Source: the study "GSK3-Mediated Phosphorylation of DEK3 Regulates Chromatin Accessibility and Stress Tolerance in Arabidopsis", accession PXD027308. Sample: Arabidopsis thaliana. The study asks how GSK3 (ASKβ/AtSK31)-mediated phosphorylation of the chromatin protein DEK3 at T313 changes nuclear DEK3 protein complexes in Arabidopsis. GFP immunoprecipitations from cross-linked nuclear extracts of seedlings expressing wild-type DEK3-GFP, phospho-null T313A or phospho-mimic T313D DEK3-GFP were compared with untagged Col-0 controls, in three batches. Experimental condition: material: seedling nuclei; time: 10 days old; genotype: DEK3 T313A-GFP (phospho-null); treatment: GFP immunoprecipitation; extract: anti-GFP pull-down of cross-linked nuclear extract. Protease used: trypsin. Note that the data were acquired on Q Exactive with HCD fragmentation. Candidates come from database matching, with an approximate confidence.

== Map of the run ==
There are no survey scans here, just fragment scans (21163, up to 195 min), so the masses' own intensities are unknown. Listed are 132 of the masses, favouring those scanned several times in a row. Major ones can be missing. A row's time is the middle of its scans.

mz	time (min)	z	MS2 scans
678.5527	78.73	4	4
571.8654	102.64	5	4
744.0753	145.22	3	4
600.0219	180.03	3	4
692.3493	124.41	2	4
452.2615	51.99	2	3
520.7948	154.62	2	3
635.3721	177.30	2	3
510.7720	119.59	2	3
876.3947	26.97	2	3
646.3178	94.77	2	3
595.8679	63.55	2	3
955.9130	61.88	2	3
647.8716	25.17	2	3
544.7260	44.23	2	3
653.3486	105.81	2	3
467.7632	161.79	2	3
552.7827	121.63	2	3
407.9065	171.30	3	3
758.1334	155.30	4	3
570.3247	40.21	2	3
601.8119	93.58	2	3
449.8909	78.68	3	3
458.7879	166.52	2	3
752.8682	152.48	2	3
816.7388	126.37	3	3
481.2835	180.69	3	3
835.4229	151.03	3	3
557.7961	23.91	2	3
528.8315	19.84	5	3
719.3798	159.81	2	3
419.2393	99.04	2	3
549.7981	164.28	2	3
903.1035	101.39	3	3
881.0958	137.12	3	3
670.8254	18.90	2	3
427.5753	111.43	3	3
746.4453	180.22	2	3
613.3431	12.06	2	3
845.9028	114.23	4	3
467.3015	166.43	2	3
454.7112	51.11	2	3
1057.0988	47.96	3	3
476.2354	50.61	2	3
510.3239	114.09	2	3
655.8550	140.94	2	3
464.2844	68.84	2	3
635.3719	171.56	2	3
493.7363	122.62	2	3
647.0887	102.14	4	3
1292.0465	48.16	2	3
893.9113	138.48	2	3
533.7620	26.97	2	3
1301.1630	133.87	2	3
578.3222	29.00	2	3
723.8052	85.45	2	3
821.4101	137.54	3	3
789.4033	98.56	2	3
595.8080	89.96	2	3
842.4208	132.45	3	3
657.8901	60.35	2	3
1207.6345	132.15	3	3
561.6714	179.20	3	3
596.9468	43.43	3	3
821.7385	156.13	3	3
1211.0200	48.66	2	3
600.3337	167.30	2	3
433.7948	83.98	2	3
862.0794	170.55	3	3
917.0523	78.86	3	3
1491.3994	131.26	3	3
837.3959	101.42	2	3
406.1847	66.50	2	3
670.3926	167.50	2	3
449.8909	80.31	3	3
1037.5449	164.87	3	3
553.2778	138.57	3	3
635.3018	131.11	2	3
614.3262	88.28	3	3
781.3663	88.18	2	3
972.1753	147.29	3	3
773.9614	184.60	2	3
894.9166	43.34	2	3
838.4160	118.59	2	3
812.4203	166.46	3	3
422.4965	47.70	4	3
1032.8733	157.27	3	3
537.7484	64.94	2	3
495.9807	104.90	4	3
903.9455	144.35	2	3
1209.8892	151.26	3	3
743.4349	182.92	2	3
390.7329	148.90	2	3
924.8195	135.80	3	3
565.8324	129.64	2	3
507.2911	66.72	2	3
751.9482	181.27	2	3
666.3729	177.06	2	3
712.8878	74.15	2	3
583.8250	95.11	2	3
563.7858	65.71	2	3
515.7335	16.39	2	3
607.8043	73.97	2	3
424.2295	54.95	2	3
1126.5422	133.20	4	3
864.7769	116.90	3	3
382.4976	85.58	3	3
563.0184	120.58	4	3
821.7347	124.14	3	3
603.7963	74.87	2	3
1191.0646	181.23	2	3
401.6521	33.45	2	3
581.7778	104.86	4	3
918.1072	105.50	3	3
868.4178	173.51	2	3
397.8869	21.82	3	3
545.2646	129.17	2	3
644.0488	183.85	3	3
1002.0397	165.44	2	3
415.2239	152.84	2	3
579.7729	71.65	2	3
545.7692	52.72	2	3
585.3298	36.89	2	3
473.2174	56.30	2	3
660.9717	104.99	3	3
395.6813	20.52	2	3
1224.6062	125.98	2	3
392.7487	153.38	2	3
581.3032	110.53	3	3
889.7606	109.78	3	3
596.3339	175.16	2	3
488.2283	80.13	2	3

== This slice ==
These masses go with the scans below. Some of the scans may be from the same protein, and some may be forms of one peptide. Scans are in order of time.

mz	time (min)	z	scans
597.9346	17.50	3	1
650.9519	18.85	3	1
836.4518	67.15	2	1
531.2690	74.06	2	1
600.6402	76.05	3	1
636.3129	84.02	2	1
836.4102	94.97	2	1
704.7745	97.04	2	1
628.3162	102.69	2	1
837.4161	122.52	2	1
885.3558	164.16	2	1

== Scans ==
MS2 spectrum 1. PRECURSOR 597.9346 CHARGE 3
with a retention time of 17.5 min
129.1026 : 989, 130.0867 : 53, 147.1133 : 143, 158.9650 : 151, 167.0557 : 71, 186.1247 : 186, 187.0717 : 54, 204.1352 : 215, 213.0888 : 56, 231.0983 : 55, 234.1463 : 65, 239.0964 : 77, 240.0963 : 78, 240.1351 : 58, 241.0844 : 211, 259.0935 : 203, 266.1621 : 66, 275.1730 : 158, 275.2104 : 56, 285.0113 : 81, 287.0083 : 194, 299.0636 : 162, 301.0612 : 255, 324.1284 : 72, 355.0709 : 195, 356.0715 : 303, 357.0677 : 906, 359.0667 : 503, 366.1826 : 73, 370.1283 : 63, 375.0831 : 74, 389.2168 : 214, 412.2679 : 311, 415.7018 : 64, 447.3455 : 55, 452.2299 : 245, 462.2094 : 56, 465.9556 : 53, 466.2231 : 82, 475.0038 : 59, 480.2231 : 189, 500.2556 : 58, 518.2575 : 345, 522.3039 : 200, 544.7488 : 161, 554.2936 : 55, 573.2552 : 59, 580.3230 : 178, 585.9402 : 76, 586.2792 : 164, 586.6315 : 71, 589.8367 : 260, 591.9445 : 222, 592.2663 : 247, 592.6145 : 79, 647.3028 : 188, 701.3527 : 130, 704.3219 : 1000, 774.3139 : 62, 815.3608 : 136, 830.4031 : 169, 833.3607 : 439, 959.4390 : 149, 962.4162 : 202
Plausible peptides:
  GKKEEEEEEGEENAGK, probability 99%
From: Tudor/PWWP/MBT superfamily protein (At5g10950, Q9LEU5)
Annotated peaks:
129.1026 : 989 (y(1)-H2O), 130.0867 : 53 (y(1)-NH3), 147.1133 : 143 (y(1)), 158.9650 : 151 (unassigned), 167.0557 : 71 (unassigned), 186.1247 : 186 (b(2)), 187.0717 : 54 (unassigned), 204.1352 : 215 (y(2)), 213.0888 : 56 (unassigned), 231.0983 : 55 (unassigned), 234.1463 : 65 (unassigned), 239.0964 : 77 (unassigned), 240.0963 : 78 (unassigned), 240.1351 : 58 (unassigned), 241.0844 : 211 (unassigned), 259.0935 : 203 (unassigned), 266.1621 : 66 (unassigned), 275.1730 : 158 (y(3)), 275.2104 : 56 (unassigned), 285.0113 : 81 (unassigned), 287.0083 : 194 (unassigned), 299.0636 : 162 (unassigned), 301.0612 : 255 (unassigned), 324.1284 : 72 (unassigned), 355.0709 : 195 (unassigned), 356.0715 : 303 (unassigned), 357.0677 : 906 (unassigned), 359.0667 : 503 (unassigned), 366.1826 : 73 (unassigned), 370.1283 : 63 (unassigned), 375.0831 : 74 (unassigned), 389.2168 : 214 (y(4)), 412.2679 : 311 (unassigned), 415.7018 : 64 (b(7)(2+)), 447.3455 : 55 (unassigned), 452.2299 : 245 (unassigned), 462.2094 : 56 (unassigned), 465.9556 : 53 (unassigned), 466.2231 : 82 (unassigned), 475.0038 : 59 (unassigned), 480.2231 : 189 (b(8)(2+)), 500.2556 : 58 (y(5)-H2O), 518.2575 : 345 (y(5)), 522.3039 : 200 (unassigned), 544.7488 : 161 (b(9)(2+)), 554.2936 : 55 (b(5)-H2O), 573.2552 : 59 (b(10)(2+)), 580.3230 : 178 (unassigned), 585.9402 : 76 (unassigned), 586.2792 : 164 (unassigned), 586.6315 : 71 (unassigned), 589.8367 : 260 (unassigned), 591.9445 : 222 (precursor-H2O(3+)), 592.2663 : 247 (precursor-NH3(3+)), 592.6145 : 79 (unassigned), 647.3028 : 188 (y(6)), 701.3527 : 130 (b(6)), 704.3219 : 1000 (y(7)), 774.3139 : 62 (unassigned), 815.3608 : 136 (y(8)-H2O), 830.4031 : 169 (b(7)), 833.3607 : 439 (y(8)), 959.4390 : 149 (b(8)), 962.4162 : 202 (y(9))

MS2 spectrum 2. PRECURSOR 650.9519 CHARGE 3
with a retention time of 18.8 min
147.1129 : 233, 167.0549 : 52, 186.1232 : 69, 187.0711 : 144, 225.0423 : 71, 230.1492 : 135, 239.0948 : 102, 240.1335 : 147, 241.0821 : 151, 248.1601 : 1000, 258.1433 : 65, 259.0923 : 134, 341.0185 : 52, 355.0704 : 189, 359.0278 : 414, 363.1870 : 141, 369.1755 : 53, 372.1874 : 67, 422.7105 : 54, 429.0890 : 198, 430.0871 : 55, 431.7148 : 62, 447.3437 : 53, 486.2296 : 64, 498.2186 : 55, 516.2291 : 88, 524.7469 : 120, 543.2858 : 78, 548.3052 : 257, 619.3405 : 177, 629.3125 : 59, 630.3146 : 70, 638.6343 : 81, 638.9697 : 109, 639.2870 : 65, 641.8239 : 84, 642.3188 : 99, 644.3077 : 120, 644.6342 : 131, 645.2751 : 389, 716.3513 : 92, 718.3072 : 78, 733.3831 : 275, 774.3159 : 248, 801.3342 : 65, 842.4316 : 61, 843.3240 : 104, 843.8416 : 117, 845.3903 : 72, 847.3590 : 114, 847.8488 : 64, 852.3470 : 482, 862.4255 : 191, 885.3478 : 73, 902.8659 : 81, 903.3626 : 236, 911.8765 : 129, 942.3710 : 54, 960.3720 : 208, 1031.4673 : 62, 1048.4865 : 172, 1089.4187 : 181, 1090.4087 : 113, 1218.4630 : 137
Plausible peptides:
  KEEEEEEGEENAGKDTK, probability 99%
From: Tudor/PWWP/MBT superfamily protein (At5g10950, Q9LEU5)
Annotated peaks:
147.1129 : 233 (y(1)), 167.0549 : 52 (unassigned), 186.1232 : 69 (internal-GK), 187.0711 : 144 (internal-EG), 225.0423 : 71 (unassigned), 230.1492 : 135 (a(2)), 239.0948 : 102 (unassigned), 240.1335 : 147 (b(2)-H2O), 241.0821 : 151 (internal-EE-H2O), 248.1601 : 1000 (y(2)), 258.1433 : 65 (b(2)), 259.0923 : 134 (internal-EE), 341.0185 : 52 (unassigned), 355.0704 : 189 (unassigned), 359.0278 : 414 (unassigned), 363.1870 : 141 (y(3)), 369.1755 : 53 (b(3)-H2O), 372.1874 : 67 (internal-AGKD), 422.7105 : 54 (y(8)-H2O(2+)), 429.0890 : 198 (unassigned), 430.0871 : 55 (unassigned), 431.7148 : 62 (y(8)(2+)), 447.3437 : 53 (unassigned), 486.2296 : 64 (unassigned), 498.2186 : 55 (b(4)-H2O), 516.2291 : 88 (b(4)), 524.7469 : 120 (y(10)(2+)), 543.2858 : 78 (unassigned), 548.3052 : 257 (y(5)), 619.3405 : 177 (y(6)), 629.3125 : 59 (unassigned), 630.3146 : 70 (unassigned), 638.6343 : 81 (unassigned), 638.9697 : 109 (unassigned), 639.2870 : 65 (unassigned), 641.8239 : 84 (unassigned), 642.3188 : 99 (unassigned), 644.3077 : 120 (unassigned), 644.6342 : 131 (unassigned), 645.2751 : 389 (b(5)), 716.3513 : 92 (y(7)-NH3), 718.3072 : 78 (y(13)(2+)), 733.3831 : 275 (y(7)), 774.3159 : 248 (b(6)), 801.3342 : 65 (unassigned), 842.4316 : 61 (unassigned), 843.3240 : 104 (unassigned), 843.8416 : 117 (b(15)-NH3(2+)), 845.3903 : 72 (y(8)-NH3), 847.3590 : 114 (y(15)(2+)), 847.8488 : 64 (unassigned), 852.3470 : 482 (b(15)(2+)), 862.4255 : 191 (y(8)), 885.3478 : 73 (b(7)-H2O), 902.8659 : 81 (b(16)(2+)), 903.3626 : 236 (b(7)), 911.8765 : 129 (y(16)(2+)), 942.3710 : 54 (b(8)-H2O), 960.3720 : 208 (b(8)), 1031.4673 : 62 (y(10)-NH3), 1048.4865 : 172 (y(10)), 1089.4187 : 181 (b(9)), 1090.4087 : 113 (unassigned), 1218.4630 : 137 (b(10))

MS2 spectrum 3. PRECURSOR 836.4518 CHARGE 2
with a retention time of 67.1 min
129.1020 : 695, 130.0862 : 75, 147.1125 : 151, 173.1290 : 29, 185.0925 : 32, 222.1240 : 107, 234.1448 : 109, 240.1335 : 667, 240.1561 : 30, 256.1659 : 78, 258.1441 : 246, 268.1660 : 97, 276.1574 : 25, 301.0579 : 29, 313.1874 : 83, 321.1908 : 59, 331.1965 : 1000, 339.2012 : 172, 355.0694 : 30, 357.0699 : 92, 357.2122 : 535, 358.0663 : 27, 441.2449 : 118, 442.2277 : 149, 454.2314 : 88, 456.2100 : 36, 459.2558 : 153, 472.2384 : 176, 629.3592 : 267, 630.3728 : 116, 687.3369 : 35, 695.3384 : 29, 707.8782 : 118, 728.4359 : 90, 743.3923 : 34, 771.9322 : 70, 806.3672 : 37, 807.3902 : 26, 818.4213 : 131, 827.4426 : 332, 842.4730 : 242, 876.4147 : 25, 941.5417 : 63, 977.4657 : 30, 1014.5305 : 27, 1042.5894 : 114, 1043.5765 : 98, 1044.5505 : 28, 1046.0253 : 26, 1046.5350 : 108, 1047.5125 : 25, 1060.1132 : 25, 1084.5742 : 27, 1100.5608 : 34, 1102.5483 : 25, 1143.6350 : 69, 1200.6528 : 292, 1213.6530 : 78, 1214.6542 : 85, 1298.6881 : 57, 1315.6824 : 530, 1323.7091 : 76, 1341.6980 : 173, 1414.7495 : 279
Plausible peptides:
  EKVN[Deamidated]GTTVNVGIQPSK, probability 99%
From: Large ribosomal subunit protein uL24z (RPL26A, P51414)
Annotated peaks:
129.1020 : 695 (y(1)-H2O), 130.0862 : 75 (y(1)-NH3), 147.1125 : 151 (y(1)), 173.1290 : 29 (unassigned), 185.0925 : 32 (internal-PS), 222.1240 : 107 (unassigned), 234.1448 : 109 (y(2)), 240.1335 : 667 (b(2)-H2O), 240.1561 : 30 (unassigned), 256.1659 : 78 (unassigned), 258.1441 : 246 (b(2)), 268.1660 : 97 (unassigned), 276.1574 : 25 (unassigned), 301.0579 : 29 (unassigned), 313.1874 : 83 (y(3)-H2O), 321.1908 : 59 (unassigned), 331.1965 : 1000 (y(3)), 339.2012 : 172 (b(3)-H2O), 355.0694 : 30 (unassigned), 357.0699 : 92 (unassigned), 357.2122 : 535 (b(3)), 358.0663 : 27 (unassigned), 441.2449 : 118 (y(4)-H2O), 442.2277 : 149 (y(4)-NH3), 454.2314 : 88 (b(4)-H2O), 456.2100 : 36 (unassigned), 459.2558 : 153 (y(4)), 472.2384 : 176 (b(4)), 629.3592 : 267 (y(6)), 630.3728 : 116 (unassigned), 687.3369 : 35 (unassigned), 695.3384 : 29 (unassigned), 707.8782 : 118 (y(14)(2+)), 728.4359 : 90 (y(7)), 743.3923 : 34 (unassigned), 771.9322 : 70 (y(15)(2+)), 806.3672 : 37 (unassigned), 807.3902 : 26 (unassigned), 818.4213 : 131 (unassigned), 827.4426 : 332 (precursor-H2O(2+)), 842.4730 : 242 (y(8)), 876.4147 : 25 (unassigned), 941.5417 : 63 (y(9)), 977.4657 : 30 (unassigned), 1014.5305 : 27 (unassigned), 1042.5894 : 114 (y(10)), 1043.5765 : 98 (unassigned), 1044.5505 : 28 (unassigned), 1046.0253 : 26 (unassigned), 1046.5350 : 108 (unassigned), 1047.5125 : 25 (unassigned), 1060.1132 : 25 (unassigned), 1084.5742 : 27 (unassigned), 1100.5608 : 34 (b(11)), 1102.5483 : 25 (unassigned), 1143.6350 : 69 (y(11)), 1200.6528 : 292 (y(12)), 1213.6530 : 78 (b(12)), 1214.6542 : 85 (b(12) 13C), 1298.6881 : 57 (unassigned), 1315.6824 : 530 (y(13)), 1323.7091 : 76 (unassigned), 1341.6980 : 173 (b(13)), 1414.7495 : 279 (y(14))

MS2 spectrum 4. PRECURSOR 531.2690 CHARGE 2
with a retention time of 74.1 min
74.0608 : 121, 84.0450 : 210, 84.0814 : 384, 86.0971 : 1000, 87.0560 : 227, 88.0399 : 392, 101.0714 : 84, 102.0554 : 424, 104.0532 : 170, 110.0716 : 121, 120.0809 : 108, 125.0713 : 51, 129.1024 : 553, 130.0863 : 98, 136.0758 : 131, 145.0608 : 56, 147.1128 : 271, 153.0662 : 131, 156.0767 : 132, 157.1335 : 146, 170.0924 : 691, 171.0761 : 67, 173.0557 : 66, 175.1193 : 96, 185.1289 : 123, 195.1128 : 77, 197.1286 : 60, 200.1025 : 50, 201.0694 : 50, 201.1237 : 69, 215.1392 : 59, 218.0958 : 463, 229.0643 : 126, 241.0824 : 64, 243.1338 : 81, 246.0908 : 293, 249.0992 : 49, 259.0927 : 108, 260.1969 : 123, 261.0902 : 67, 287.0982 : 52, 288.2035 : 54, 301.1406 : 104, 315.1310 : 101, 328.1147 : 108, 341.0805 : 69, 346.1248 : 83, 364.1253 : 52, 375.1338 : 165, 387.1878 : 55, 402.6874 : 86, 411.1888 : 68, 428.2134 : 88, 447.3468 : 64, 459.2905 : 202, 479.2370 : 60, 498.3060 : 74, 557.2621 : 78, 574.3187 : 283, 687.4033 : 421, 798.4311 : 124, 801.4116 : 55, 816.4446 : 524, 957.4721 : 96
Plausible peptides:
  NMELDQAIK, probability 99%
From: hypothetical protein (AT9943_LOCUS21364, A0A7G2FDR9)
Annotated peaks:
74.0608 : 121 (unassigned), 84.0450 : 210 (immonium E-H2O), 84.0814 : 384 (immonium K-NH3), 86.0971 : 1000 (immonium L/I), 87.0560 : 227 (a(1)), 88.0399 : 392 (immonium D), 101.0714 : 84 (immonium Q), 102.0554 : 424 (immonium E), 104.0532 : 170 (immonium M), 110.0716 : 121 (unassigned), 120.0809 : 108 (unassigned), 125.0713 : 51 (unassigned), 129.1024 : 553 (y(1)-H2O), 130.0863 : 98 (y(1)-NH3), 136.0758 : 131 (unassigned), 145.0608 : 56 (unassigned), 147.1128 : 271 (y(1)), 153.0662 : 131 (unassigned), 156.0767 : 132 (unassigned), 157.1335 : 146 (internal-AI-CO), 170.0924 : 691 (unassigned), 171.0761 : 67 (unassigned), 173.0557 : 66 (unassigned), 175.1193 : 96 (unassigned), 185.1289 : 123 (internal-AI), 195.1128 : 77 (unassigned), 197.1286 : 60 (unassigned), 200.1025 : 50 (internal-QA), 201.0694 : 50 (unassigned), 201.1237 : 69 (unassigned), 215.1392 : 59 (internal-EL-CO), 218.0958 : 463 (a(2)), 229.0643 : 126 (b(2)-NH3), 241.0824 : 64 (unassigned), 243.1338 : 81 (internal-EL), 246.0908 : 293 (b(2)), 249.0992 : 49 (unassigned), 259.0927 : 108 (unassigned), 260.1969 : 123 (y(2)), 261.0902 : 67 (internal-ME), 287.0982 : 52 (unassigned), 288.2035 : 54 (unassigned), 301.1406 : 104 (unassigned), 315.1310 : 101 (internal-DQA), 328.1147 : 108 (unassigned), 341.0805 : 69 (unassigned), 346.1248 : 83 (unassigned), 364.1253 : 52 (unassigned), 375.1338 : 165 (b(3)), 387.1878 : 55 (unassigned), 402.6874 : 86 (unassigned), 411.1888 : 68 (unassigned), 428.2134 : 88 (internal-LDQA), 447.3468 : 64 (unassigned), 459.2905 : 202 (y(4)), 479.2370 : 60 (unassigned), 498.3060 : 74 (unassigned), 557.2621 : 78 (unassigned), 574.3187 : 283 (y(5)), 687.4033 : 421 (y(6)), 798.4311 : 124 (y(7)-H2O), 801.4116 : 55 (unassigned), 816.4446 : 524 (y(7)), 957.4721 : 96 (unassigned)

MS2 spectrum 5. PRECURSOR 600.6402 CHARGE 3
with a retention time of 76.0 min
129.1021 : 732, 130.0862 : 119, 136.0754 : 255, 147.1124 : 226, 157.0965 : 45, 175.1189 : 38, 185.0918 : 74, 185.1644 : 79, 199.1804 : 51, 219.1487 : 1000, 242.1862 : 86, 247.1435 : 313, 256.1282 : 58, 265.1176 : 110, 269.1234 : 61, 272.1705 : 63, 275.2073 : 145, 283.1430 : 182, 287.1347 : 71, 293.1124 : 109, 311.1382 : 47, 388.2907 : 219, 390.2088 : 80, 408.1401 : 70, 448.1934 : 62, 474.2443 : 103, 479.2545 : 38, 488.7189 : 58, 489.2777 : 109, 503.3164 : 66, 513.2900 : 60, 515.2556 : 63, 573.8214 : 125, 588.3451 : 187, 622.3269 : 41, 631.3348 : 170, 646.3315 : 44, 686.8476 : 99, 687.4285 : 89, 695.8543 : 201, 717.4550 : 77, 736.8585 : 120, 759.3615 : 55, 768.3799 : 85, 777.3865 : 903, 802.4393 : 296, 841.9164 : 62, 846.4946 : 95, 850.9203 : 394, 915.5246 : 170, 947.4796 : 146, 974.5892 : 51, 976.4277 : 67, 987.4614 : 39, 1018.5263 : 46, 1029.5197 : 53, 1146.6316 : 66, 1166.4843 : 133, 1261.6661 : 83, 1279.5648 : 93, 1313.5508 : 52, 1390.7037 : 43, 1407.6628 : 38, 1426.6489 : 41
Plausible peptides:
  VFYEDGDKETLDLKK, probability 99%
From: Tudor/PWWP/MBT superfamily protein (At5g10950, Q9LEU5)
Annotated peaks:
129.1021 : 732 (y(1)-H2O), 130.0862 : 119 (y(1)-NH3), 136.0754 : 255 (immonium Y), 147.1124 : 226 (y(1)), 157.0965 : 45 (unassigned), 175.1189 : 38 (unassigned), 185.0918 : 74 (unassigned), 185.1644 : 79 (unassigned), 199.1804 : 51 (unassigned), 219.1487 : 1000 (a(2)), 242.1862 : 86 (internal-LK), 247.1435 : 313 (b(2)), 256.1282 : 58 (unassigned), 265.1176 : 110 (internal-YE-CO), 269.1234 : 61 (unassigned), 272.1705 : 63 (unassigned), 275.2073 : 145 (y(2)), 283.1430 : 182 (internal-FY-CO), 287.1347 : 71 (unassigned), 293.1124 : 109 (internal-YE), 311.1382 : 47 (internal-FY), 388.2907 : 219 (y(3)), 390.2088 : 80 (unassigned), 408.1401 : 70 (internal-YED), 448.1934 : 62 (unassigned), 474.2443 : 103 (unassigned), 479.2545 : 38 (unassigned), 488.7189 : 58 (unassigned), 489.2777 : 109 (unassigned), 503.3164 : 66 (y(4)), 513.2900 : 60 (unassigned), 515.2556 : 63 (unassigned), 573.8214 : 125 (y(10)(2+)), 588.3451 : 187 (unassigned), 622.3269 : 41 (y(11)-H2O(2+)), 631.3348 : 170 (y(11)(2+)), 646.3315 : 44 (unassigned), 686.8476 : 99 (y(12)-H2O(2+)), 687.4285 : 89 (unassigned), 695.8543 : 201 (y(12)(2+)), 717.4550 : 77 (y(6)), 736.8585 : 120 (unassigned), 759.3615 : 55 (unassigned), 768.3799 : 85 (y(13)-H2O(2+)), 777.3865 : 903 (y(13)(2+)), 802.4393 : 296 (unassigned), 841.9164 : 62 (y(14)-H2O(2+)), 846.4946 : 95 (y(7)), 850.9203 : 394 (y(14)(2+)), 915.5246 : 170 (unassigned), 947.4796 : 146 (unassigned), 974.5892 : 51 (y(8)), 976.4277 : 67 (unassigned), 987.4614 : 39 (unassigned), 1018.5263 : 46 (unassigned), 1029.5197 : 53 (unassigned), 1146.6316 : 66 (y(10)), 1166.4843 : 133 (unassigned), 1261.6661 : 83 (y(11)), 1279.5648 : 93 (unassigned), 1313.5508 : 52 (unassigned), 1390.7037 : 43 (y(12)), 1407.6628 : 38 (unassigned), 1426.6489 : 41 (unassigned)

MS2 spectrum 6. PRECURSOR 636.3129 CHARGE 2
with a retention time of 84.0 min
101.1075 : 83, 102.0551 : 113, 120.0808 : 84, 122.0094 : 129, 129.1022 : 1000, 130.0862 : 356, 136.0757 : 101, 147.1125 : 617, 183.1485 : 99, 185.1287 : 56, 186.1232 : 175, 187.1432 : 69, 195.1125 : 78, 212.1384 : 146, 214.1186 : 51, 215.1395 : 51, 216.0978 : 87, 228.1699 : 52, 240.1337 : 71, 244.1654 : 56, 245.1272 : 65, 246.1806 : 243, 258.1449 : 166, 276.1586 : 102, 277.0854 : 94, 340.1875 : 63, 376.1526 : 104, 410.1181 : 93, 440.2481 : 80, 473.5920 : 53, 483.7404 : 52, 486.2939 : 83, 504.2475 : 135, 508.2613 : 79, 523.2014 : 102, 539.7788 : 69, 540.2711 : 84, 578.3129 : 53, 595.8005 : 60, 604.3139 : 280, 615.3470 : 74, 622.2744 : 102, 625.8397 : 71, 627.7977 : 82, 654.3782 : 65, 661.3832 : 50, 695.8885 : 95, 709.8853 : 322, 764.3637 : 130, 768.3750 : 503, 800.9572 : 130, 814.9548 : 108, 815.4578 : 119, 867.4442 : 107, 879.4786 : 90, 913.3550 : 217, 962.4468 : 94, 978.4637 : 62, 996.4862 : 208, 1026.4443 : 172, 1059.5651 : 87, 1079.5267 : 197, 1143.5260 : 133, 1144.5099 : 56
Plausible peptides:
  KM[+15.9949]EVPYC[+45.9877]IVK, probability 90%
From: Large ribosomal subunit protein eL8z (RPL7AA, P49692) (or a close relative)
Annotated peaks:
101.1075 : 83 (a(1)), 102.0551 : 113 (immonium E), 120.0808 : 84 (unassigned), 122.0094 : 129 (unassigned), 129.1022 : 1000 (y(1)-H2O), 130.0862 : 356 (y(1)-NH3), 136.0757 : 101 (immonium Y), 147.1125 : 617 (y(1)), 183.1485 : 99 (unassigned), 185.1287 : 56 (unassigned), 186.1232 : 175 (unassigned), 187.1432 : 69 (unassigned), 195.1125 : 78 (unassigned), 212.1384 : 146 (b(2)-CH4SO), 214.1186 : 51 (unassigned), 215.1395 : 51 (unassigned), 216.0978 : 87 (unassigned), 228.1699 : 52 (y(2)-H2O), 240.1337 : 71 (unassigned), 244.1654 : 56 (unassigned), 245.1272 : 65 (unassigned), 246.1806 : 243 (y(2)), 258.1449 : 166 (unassigned), 276.1586 : 102 (unassigned), 277.0854 : 94 (unassigned), 340.1875 : 63 (unassigned), 376.1526 : 104 (internal-M[+15.9949]EV), 410.1181 : 93 (internal-PYC[+45.9877]), 440.2481 : 80 (b(4)-CH4SO), 473.5920 : 53 (unassigned), 483.7404 : 52 (unassigned), 486.2939 : 83 (unassigned), 504.2475 : 135 (b(4)), 508.2613 : 79 (y(4)), 523.2014 : 102 (internal-PYC[+45.9877]I), 539.7788 : 69 (unassigned), 540.2711 : 84 (unassigned), 578.3129 : 53 (unassigned), 595.8005 : 60 (unassigned), 604.3139 : 280 (precursor-CH4SO(2+)), 615.3470 : 74 (unassigned), 622.2744 : 102 (internal-PYC[+45.9877]IV), 625.8397 : 71 (unassigned), 627.7977 : 82 (precursor-NH3(2+)), 654.3782 : 65 (unassigned), 661.3832 : 50 (unassigned), 695.8885 : 95 (unassigned), 709.8853 : 322 (unassigned), 764.3637 : 130 (b(6)), 768.3750 : 503 (y(6)), 800.9572 : 130 (unassigned), 814.9548 : 108 (unassigned), 815.4578 : 119 (unassigned), 867.4442 : 107 (y(7)), 879.4786 : 90 (unassigned), 913.3550 : 217 (b(7)), 962.4468 : 94 (b(8)-CH4SO), 978.4637 : 62 (unassigned), 996.4862 : 208 (y(8)), 1026.4443 : 172 (b(8)), 1059.5651 : 87 (unassigned), 1079.5267 : 197 (y(9)-CH4SO), 1143.5260 : 133 (y(9)), 1144.5099 : 56 (unassigned)

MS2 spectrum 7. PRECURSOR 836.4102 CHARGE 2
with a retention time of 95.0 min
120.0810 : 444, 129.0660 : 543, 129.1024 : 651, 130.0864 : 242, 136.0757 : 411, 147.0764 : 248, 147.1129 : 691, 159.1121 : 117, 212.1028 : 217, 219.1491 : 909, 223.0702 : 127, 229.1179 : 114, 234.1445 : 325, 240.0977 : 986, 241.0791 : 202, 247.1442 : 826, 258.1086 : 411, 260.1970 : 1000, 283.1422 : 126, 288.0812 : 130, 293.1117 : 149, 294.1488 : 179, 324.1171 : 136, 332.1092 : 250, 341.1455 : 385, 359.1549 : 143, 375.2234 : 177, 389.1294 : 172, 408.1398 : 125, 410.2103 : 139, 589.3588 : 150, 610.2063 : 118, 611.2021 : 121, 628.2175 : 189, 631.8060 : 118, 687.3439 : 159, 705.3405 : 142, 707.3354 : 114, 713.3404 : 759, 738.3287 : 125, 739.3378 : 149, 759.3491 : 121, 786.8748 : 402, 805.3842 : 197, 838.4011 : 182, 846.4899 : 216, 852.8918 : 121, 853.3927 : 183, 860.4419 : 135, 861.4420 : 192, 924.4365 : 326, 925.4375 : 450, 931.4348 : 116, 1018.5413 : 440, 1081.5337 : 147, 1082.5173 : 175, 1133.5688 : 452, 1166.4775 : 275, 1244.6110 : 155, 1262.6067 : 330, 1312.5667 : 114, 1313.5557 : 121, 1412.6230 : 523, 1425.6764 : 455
Relative to scan 5, the neutral mass is about 128.09 Da lighter. The peaks in common include that scan's b(2) and y(1). Moved by the same mass: that scan's y(3) to 260.1970 (y(2) here), y(4) to 375.2234 (y(3) here), y(6) to 589.3588 (y(5) here), y(8) to 846.4899 (y(7) here), y(10) to 1018.5413 (y(9) here).
Plausible peptides:
  VFYEDGDKETLDLK, probability 99%
From: Tudor/PWWP/MBT superfamily protein (At5g10950, Q9LEU5)
Annotated peaks:
120.0810 : 444 (immonium F), 129.0660 : 543 (unassigned), 129.1024 : 651 (y(1)-H2O), 130.0864 : 242 (y(1)-NH3), 136.0757 : 411 (immonium Y), 147.0764 : 248 (unassigned), 147.1129 : 691 (y(1)), 159.1121 : 117 (unassigned), 212.1028 : 217 (unassigned), 219.1491 : 909 (a(2)), 223.0702 : 127 (unassigned), 229.1179 : 114 (internal-LD), 234.1445 : 325 (unassigned), 240.0977 : 986 (unassigned), 241.0791 : 202 (unassigned), 247.1442 : 826 (b(2)), 258.1086 : 411 (unassigned), 260.1970 : 1000 (y(2)), 283.1422 : 126 (unassigned), 288.0812 : 130 (internal-DGD), 293.1117 : 149 (internal-YE), 294.1488 : 179 (unassigned), 324.1171 : 136 (unassigned), 332.1092 : 250 (unassigned), 341.1455 : 385 (unassigned), 359.1549 : 143 (unassigned), 375.2234 : 177 (y(3)), 389.1294 : 172 (unassigned), 408.1398 : 125 (internal-YED), 410.2103 : 139 (b(3)), 589.3588 : 150 (y(5)), 610.2063 : 118 (unassigned), 611.2021 : 121 (unassigned), 628.2175 : 189 (unassigned), 631.8060 : 118 (y(11)(2+)), 687.3439 : 159 (unassigned), 705.3405 : 142 (unassigned), 707.3354 : 114 (unassigned), 713.3404 : 759 (y(12)(2+)), 738.3287 : 125 (unassigned), 739.3378 : 149 (unassigned), 759.3491 : 121 (unassigned), 786.8748 : 402 (y(13)(2+)), 805.3842 : 197 (unassigned), 838.4011 : 182 (unassigned), 846.4899 : 216 (y(7)), 852.8918 : 121 (unassigned), 853.3927 : 183 (unassigned), 860.4419 : 135 (unassigned), 861.4420 : 192 (unassigned), 924.4365 : 326 (unassigned), 925.4375 : 450 (unassigned), 931.4348 : 116 (unassigned), 1018.5413 : 440 (y(9)), 1081.5337 : 147 (unassigned), 1082.5173 : 175 (unassigned), 1133.5688 : 452 (y(10)), 1166.4775 : 275 (unassigned), 1244.6110 : 155 (y(11)-H2O), 1262.6067 : 330 (y(11)), 1312.5667 : 114 (unassigned), 1313.5557 : 121 (unassigned), 1412.6230 : 523 (b(12)), 1425.6764 : 455 (y(12))

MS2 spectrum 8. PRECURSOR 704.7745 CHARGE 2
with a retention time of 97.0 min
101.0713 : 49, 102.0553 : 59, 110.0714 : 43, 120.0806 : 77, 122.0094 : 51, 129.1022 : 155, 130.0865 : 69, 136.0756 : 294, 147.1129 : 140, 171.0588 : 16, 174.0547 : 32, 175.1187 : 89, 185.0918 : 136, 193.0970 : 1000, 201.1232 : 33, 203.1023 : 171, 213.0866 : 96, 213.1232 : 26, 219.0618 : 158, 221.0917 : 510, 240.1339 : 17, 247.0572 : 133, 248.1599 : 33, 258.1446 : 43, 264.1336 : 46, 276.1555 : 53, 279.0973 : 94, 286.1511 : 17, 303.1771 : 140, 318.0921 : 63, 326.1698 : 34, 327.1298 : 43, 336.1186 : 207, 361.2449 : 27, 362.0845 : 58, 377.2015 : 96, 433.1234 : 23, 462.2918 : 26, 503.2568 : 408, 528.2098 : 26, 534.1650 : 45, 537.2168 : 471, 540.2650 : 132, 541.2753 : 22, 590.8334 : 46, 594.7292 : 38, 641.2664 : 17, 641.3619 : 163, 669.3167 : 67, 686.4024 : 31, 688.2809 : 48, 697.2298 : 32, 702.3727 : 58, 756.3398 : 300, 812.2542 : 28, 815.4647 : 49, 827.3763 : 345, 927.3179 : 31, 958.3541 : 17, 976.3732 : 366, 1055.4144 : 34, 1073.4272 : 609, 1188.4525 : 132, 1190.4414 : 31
Plausible peptides:
  GYDPC[+45.9877]ASEYTEK, probability 90%
From: Serine carboxypeptidase-like 34 (SCPL34, Q0WPR4)
Annotated peaks:
101.0713 : 49 (unassigned), 102.0553 : 59 (immonium E), 110.0714 : 43 (unassigned), 120.0806 : 77 (unassigned), 122.0094 : 51 (unassigned), 129.1022 : 155 (y(1)-H2O), 130.0865 : 69 (y(1)-NH3), 136.0756 : 294 (immonium Y), 147.1129 : 140 (y(1)), 171.0588 : 16 (unassigned), 174.0547 : 32 (unassigned), 175.1187 : 89 (unassigned), 185.0918 : 136 (internal-DP-CO), 193.0970 : 1000 (a(2)), 201.1232 : 33 (unassigned), 203.1023 : 171 (unassigned), 213.0866 : 96 (internal-DP), 213.1232 : 26 (unassigned), 219.0618 : 158 (internal-PC[+45.9877]-CO), 221.0917 : 510 (b(2)), 240.1339 : 17 (unassigned), 247.0572 : 133 (internal-PC[+45.9877]), 248.1599 : 33 (unassigned), 258.1446 : 43 (y(2)-H2O), 264.1336 : 46 (unassigned), 276.1555 : 53 (y(2)), 279.0973 : 94 (internal-YD), 286.1511 : 17 (unassigned), 303.1771 : 140 (unassigned), 318.0921 : 63 (internal-PC[+45.9877]A), 326.1698 : 34 (unassigned), 327.1298 : 43 (unassigned), 336.1186 : 207 (b(3)), 361.2449 : 27 (unassigned), 362.0845 : 58 (internal-DPC[+45.9877]), 377.2015 : 96 (y(3)), 433.1234 : 23 (internal-DPC[+45.9877]A), 462.2918 : 26 (unassigned), 503.2568 : 408 (unassigned), 528.2098 : 26 (y(9)-H2O(2+)), 534.1650 : 45 (internal-PC[+45.9877]ASE), 537.2168 : 471 (y(9)(2+)), 540.2650 : 132 (y(4)), 541.2753 : 22 (unassigned), 590.8334 : 46 (unassigned), 594.7292 : 38 (y(10)(2+)), 641.2664 : 17 (unassigned), 641.3619 : 163 (unassigned), 669.3167 : 67 (unassigned), 686.4024 : 31 (unassigned), 688.2809 : 48 (unassigned), 697.2298 : 32 (internal-PC[+45.9877]ASEY), 702.3727 : 58 (unassigned), 756.3398 : 300 (y(6)), 812.2542 : 28 (unassigned), 815.4647 : 49 (unassigned), 827.3763 : 345 (y(7)), 927.3179 : 31 (unassigned), 958.3541 : 17 (y(8)-H2O), 976.3732 : 366 (y(8)), 1055.4144 : 34 (y(9)-H2O), 1073.4272 : 609 (y(9)), 1188.4525 : 132 (y(10)), 1190.4414 : 31 (unassigned)

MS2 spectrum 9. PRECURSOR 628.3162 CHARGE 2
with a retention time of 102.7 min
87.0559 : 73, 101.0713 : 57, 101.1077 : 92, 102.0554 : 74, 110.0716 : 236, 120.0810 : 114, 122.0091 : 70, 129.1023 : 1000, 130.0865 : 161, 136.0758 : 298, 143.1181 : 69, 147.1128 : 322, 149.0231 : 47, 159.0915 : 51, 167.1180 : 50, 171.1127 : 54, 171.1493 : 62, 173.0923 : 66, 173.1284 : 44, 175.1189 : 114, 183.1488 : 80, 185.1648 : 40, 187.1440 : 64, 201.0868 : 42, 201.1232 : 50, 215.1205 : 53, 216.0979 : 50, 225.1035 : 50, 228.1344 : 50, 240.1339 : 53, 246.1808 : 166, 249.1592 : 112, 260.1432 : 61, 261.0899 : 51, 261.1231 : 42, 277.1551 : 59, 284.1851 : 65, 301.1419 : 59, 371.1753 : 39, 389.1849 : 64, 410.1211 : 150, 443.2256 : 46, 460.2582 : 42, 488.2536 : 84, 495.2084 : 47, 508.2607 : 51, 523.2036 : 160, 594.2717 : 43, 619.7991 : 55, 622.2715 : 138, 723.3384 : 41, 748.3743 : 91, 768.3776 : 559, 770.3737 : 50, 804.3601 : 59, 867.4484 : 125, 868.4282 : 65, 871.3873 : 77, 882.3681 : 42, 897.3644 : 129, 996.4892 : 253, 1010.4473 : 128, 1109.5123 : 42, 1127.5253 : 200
Relative to scan 6, this peptide measures about 15.99 Da lighter. Recurring here: scan 6's y(1), y(2), y(4), y(6), y(7) and y(8). Moved by the same mass: that scan's b(4) to 488.2536, b(6) to 748.3743, b(7) to 897.3644, b(8) to 1010.4473, y(9) to 1127.5253.
Plausible peptides:
  KMEVPYC[+45.9877]IVK, probability 90%
From: Large ribosomal subunit protein eL8z (RPL7AA, P49692) (or a close relative)
Annotated peaks:
87.0559 : 73 (unassigned), 101.0713 : 57 (unassigned), 101.1077 : 92 (a(1)), 102.0554 : 74 (immonium E), 110.0716 : 236 (unassigned), 120.0810 : 114 (unassigned), 122.0091 : 70 (unassigned), 129.1023 : 1000 (y(1)-H2O), 130.0865 : 161 (y(1)-NH3), 136.0758 : 298 (immonium Y), 143.1181 : 69 (unassigned), 147.1128 : 322 (y(1)), 149.0231 : 47 (unassigned), 159.0915 : 51 (unassigned), 167.1180 : 50 (unassigned), 171.1127 : 54 (unassigned), 171.1493 : 62 (unassigned), 173.0923 : 66 (unassigned), 173.1284 : 44 (unassigned), 175.1189 : 114 (unassigned), 183.1488 : 80 (unassigned), 185.1648 : 40 (unassigned), 187.1440 : 64 (unassigned), 201.0868 : 42 (unassigned), 201.1232 : 50 (unassigned), 215.1205 : 53 (unassigned), 216.0979 : 50 (unassigned), 225.1035 : 50 (unassigned), 228.1344 : 50 (unassigned), 240.1339 : 53 (unassigned), 246.1808 : 166 (y(2)), 249.1592 : 112 (unassigned), 260.1432 : 61 (b(2)), 261.0899 : 51 (internal-ME), 261.1231 : 42 (internal-PY), 277.1551 : 59 (unassigned), 284.1851 : 65 (unassigned), 301.1419 : 59 (unassigned), 371.1753 : 39 (b(3)-H2O), 389.1849 : 64 (b(3)), 410.1211 : 150 (internal-PYC[+45.9877]), 443.2256 : 46 (unassigned), 460.2582 : 42 (a(4)), 488.2536 : 84 (b(4)), 495.2084 : 47 (unassigned), 508.2607 : 51 (y(4)), 523.2036 : 160 (internal-PYC[+45.9877]I), 594.2717 : 43 (unassigned), 619.7991 : 55 (precursor-NH3(2+)), 622.2715 : 138 (internal-PYC[+45.9877]IV), 723.3384 : 41 (unassigned), 748.3743 : 91 (b(6)), 768.3776 : 559 (y(6)), 770.3737 : 50 (unassigned), 804.3601 : 59 (unassigned), 867.4484 : 125 (y(7)), 868.4282 : 65 (unassigned), 871.3873 : 77 (unassigned), 882.3681 : 42 (unassigned), 897.3644 : 129 (b(7)), 996.4892 : 253 (y(8)), 1010.4473 : 128 (b(8)), 1109.5123 : 42 (b(9)), 1127.5253 : 200 (y(9))

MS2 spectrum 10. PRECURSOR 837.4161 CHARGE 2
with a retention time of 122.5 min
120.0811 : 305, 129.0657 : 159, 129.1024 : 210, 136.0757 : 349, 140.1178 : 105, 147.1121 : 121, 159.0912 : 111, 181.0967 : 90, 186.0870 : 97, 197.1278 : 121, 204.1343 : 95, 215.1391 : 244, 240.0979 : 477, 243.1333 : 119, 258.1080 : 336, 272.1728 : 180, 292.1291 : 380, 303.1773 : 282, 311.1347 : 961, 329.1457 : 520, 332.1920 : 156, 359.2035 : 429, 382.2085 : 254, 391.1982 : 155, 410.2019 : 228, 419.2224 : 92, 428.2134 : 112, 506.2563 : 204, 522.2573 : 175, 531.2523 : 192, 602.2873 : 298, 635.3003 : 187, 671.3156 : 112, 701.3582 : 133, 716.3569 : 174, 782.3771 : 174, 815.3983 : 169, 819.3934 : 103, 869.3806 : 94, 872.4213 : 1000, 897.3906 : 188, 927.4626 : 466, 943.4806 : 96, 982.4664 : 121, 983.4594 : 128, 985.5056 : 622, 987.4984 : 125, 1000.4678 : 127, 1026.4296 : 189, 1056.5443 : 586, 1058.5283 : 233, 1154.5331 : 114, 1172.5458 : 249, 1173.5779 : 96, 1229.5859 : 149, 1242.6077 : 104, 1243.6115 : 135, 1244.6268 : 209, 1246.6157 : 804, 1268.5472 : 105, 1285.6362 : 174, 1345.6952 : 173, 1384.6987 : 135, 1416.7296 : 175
Plausible peptides:
  EQAVW[Trp->Kynurenin]ALGNVAGDSPR, probability 90%
From: Importin subunit alpha-2 (IMPA2, F4JL11) (or a close relative)
Annotated peaks:
120.0811 : 305 (unassigned), 129.0657 : 159 (internal-AG), 129.1024 : 210 (unassigned), 136.0757 : 349 (unassigned), 140.1178 : 105 (unassigned), 147.1121 : 121 (unassigned), 159.0912 : 111 (immonium W), 181.0967 : 90 (unassigned), 186.0870 : 97 (unassigned), 197.1278 : 121 (unassigned), 204.1343 : 95 (unassigned), 215.1391 : 244 (unassigned), 240.0979 : 477 (b(2)-H2O), 243.1333 : 119 (unassigned), 258.1080 : 336 (b(2)), 272.1728 : 180 (y(2)), 292.1291 : 380 (unassigned), 303.1773 : 282 (unassigned), 311.1347 : 961 (b(3)-H2O), 329.1457 : 520 (b(3)), 332.1920 : 156 (unassigned), 359.2035 : 429 (y(3)), 382.2085 : 254 (unassigned), 391.1982 : 155 (unassigned), 410.2019 : 228 (b(4)-H2O), 419.2224 : 92 (unassigned), 428.2134 : 112 (b(4)), 506.2563 : 204 (unassigned), 522.2573 : 175 (unassigned), 531.2523 : 192 (y(5)), 602.2873 : 298 (y(6)), 635.3003 : 187 (unassigned), 671.3156 : 112 (b(6)-H2O), 701.3582 : 133 (y(7)), 716.3569 : 174 (unassigned), 782.3771 : 174 (unassigned), 815.3983 : 169 (y(8)), 819.3934 : 103 (unassigned), 869.3806 : 94 (unassigned), 872.4213 : 1000 (y(9)), 897.3906 : 188 (unassigned), 927.4626 : 466 (unassigned), 943.4806 : 96 (unassigned), 982.4664 : 121 (unassigned), 983.4594 : 128 (unassigned), 985.5056 : 622 (y(10)), 987.4984 : 125 (unassigned), 1000.4678 : 127 (unassigned), 1026.4296 : 189 (unassigned), 1056.5443 : 586 (y(11)), 1058.5283 : 233 (unassigned), 1154.5331 : 114 (unassigned), 1172.5458 : 249 (unassigned), 1173.5779 : 96 (unassigned), 1229.5859 : 149 (y(12)-NH3), 1242.6077 : 104 (unassigned), 1243.6115 : 135 (unassigned), 1244.6268 : 209 (unassigned), 1246.6157 : 804 (y(12)), 1268.5472 : 105 (unassigned), 1285.6362 : 174 (unassigned), 1345.6952 : 173 (y(13)), 1384.6987 : 135 (unassigned), 1416.7296 : 175 (y(14))

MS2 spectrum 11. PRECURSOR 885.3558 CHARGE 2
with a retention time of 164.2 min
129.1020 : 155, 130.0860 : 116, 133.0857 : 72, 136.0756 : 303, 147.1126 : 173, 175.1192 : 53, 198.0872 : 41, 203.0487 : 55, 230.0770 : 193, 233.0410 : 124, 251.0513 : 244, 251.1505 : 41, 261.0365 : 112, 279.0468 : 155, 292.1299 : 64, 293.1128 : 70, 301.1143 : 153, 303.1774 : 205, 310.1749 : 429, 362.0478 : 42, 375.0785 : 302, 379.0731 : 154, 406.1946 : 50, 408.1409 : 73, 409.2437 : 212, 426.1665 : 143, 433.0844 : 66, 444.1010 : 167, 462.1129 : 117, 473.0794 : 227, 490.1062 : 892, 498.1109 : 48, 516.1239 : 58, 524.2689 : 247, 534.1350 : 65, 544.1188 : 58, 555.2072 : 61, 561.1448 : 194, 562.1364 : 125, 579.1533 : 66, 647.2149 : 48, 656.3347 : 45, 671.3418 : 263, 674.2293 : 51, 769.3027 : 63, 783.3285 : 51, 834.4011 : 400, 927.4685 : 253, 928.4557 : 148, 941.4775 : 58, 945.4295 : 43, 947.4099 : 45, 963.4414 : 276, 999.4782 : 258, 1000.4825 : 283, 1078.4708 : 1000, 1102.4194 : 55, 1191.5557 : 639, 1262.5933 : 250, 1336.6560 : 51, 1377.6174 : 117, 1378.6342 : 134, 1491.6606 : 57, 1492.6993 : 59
Plausible peptides:
  EC[+45.9877]NDALDEYFDVYK, probability 90%
From: Serine carboxypeptidase-like 34 (SCPL34, Q0WPR4)
Annotated peaks:
129.1020 : 155 (y(1)-H2O), 130.0860 : 116 (y(1)-NH3), 133.0857 : 72 (unassigned), 136.0756 : 303 (immonium Y), 147.1126 : 173 (y(1)), 175.1192 : 53 (unassigned), 198.0872 : 41 (unassigned), 203.0487 : 55 (unassigned), 230.0770 : 193 (internal-ND), 233.0410 : 124 (unassigned), 251.0513 : 244 (a(2)), 251.1505 : 41 (unassigned), 261.0365 : 112 (b(2)-H2O), 279.0468 : 155 (b(2)), 292.1299 : 64 (unassigned), 293.1128 : 70 (internal-EY), 301.1143 : 153 (internal-NDA), 303.1774 : 205 (unassigned), 310.1749 : 429 (y(2)), 362.0478 : 42 (unassigned), 375.0785 : 302 (b(3)-H2O), 379.0731 : 154 (internal-C[+45.9877]ND), 406.1946 : 50 (unassigned), 408.1409 : 73 (internal-DEY), 409.2437 : 212 (y(3)), 426.1665 : 143 (internal-YFD), 433.0844 : 66 (unassigned), 444.1010 : 167 (unassigned), 462.1129 : 117 (unassigned), 473.0794 : 227 (unassigned), 490.1062 : 892 (b(4)-H2O), 498.1109 : 48 (unassigned), 516.1239 : 58 (unassigned), 524.2689 : 247 (y(4)), 534.1350 : 65 (unassigned), 544.1188 : 58 (unassigned), 555.2072 : 61 (internal-DEYF), 561.1448 : 194 (b(5)-H2O), 562.1364 : 125 (unassigned), 579.1533 : 66 (b(5)), 647.2149 : 48 (unassigned), 656.3347 : 45 (unassigned), 671.3418 : 263 (y(5)), 674.2293 : 51 (b(6)-H2O), 769.3027 : 63 (unassigned), 783.3285 : 51 (unassigned), 834.4011 : 400 (y(6)), 927.4685 : 253 (unassigned), 928.4557 : 148 (unassigned), 941.4775 : 58 (unassigned), 945.4295 : 43 (y(7)-H2O), 947.4099 : 45 (unassigned), 963.4414 : 276 (y(7)), 999.4782 : 258 (unassigned), 1000.4825 : 283 (unassigned), 1078.4708 : 1000 (y(8)), 1102.4194 : 55 (unassigned), 1191.5557 : 639 (y(9)), 1262.5933 : 250 (y(10)), 1336.6560 : 51 (unassigned), 1377.6174 : 117 (y(11)), 1378.6342 : 134 (unassigned), 1491.6606 : 57 (y(12)), 1492.6993 : 59 (unassigned)

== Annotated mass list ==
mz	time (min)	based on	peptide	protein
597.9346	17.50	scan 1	GKKEEEEEEGEENAGK	Tudor/PWWP/MBT superfamily protein (Q9LEU5)
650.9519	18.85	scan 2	KEEEEEEGEENAGKDTK	Tudor/PWWP/MBT superfamily protein (Q9LEU5)
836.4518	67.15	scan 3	EKVN[Deamidated]GTTVNVGIQPSK	RPL26A
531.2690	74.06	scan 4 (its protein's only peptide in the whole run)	NMELDQAIK	hypothetical protein (A0A7G2FDR9) (rests on one peptide)
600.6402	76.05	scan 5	VFYEDGDKETLDLKK	Tudor/PWWP/MBT superfamily protein (Q9LEU5)
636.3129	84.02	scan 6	KM[+15.9949]EVPYC[+45.9877]IVK	RPL7AA (or a close relative)
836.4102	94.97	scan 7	VFYEDGDKETLDLK	Tudor/PWWP/MBT superfamily protein (Q9LEU5)
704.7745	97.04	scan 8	GYDPC[+45.9877]ASEYTEK	SCPL34
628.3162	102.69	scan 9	KMEVPYC[+45.9877]IVK	RPL7AA (or a close relative)
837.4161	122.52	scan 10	EQAVW[Trp->Kynurenin]ALGNVAGDSPR	IMPA2 (or a close relative)
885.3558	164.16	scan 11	EC[+45.9877]NDALDEYFDVYK	SCPL34

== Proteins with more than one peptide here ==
- Scans 1, 2, 5 and 7: 4 peptides of Tudor/PWWP/MBT superfamily protein (At5g10950, Q9LEU5). These scans cover residues 69-83 and 371-389 of its 395 residues.
- Scans 8 and 11: 2 peptides of Serine carboxypeptidase-like 34 (SCPL34, Q0WPR4). These scans cover residues 279-292 and 347-358 of its 499 residues.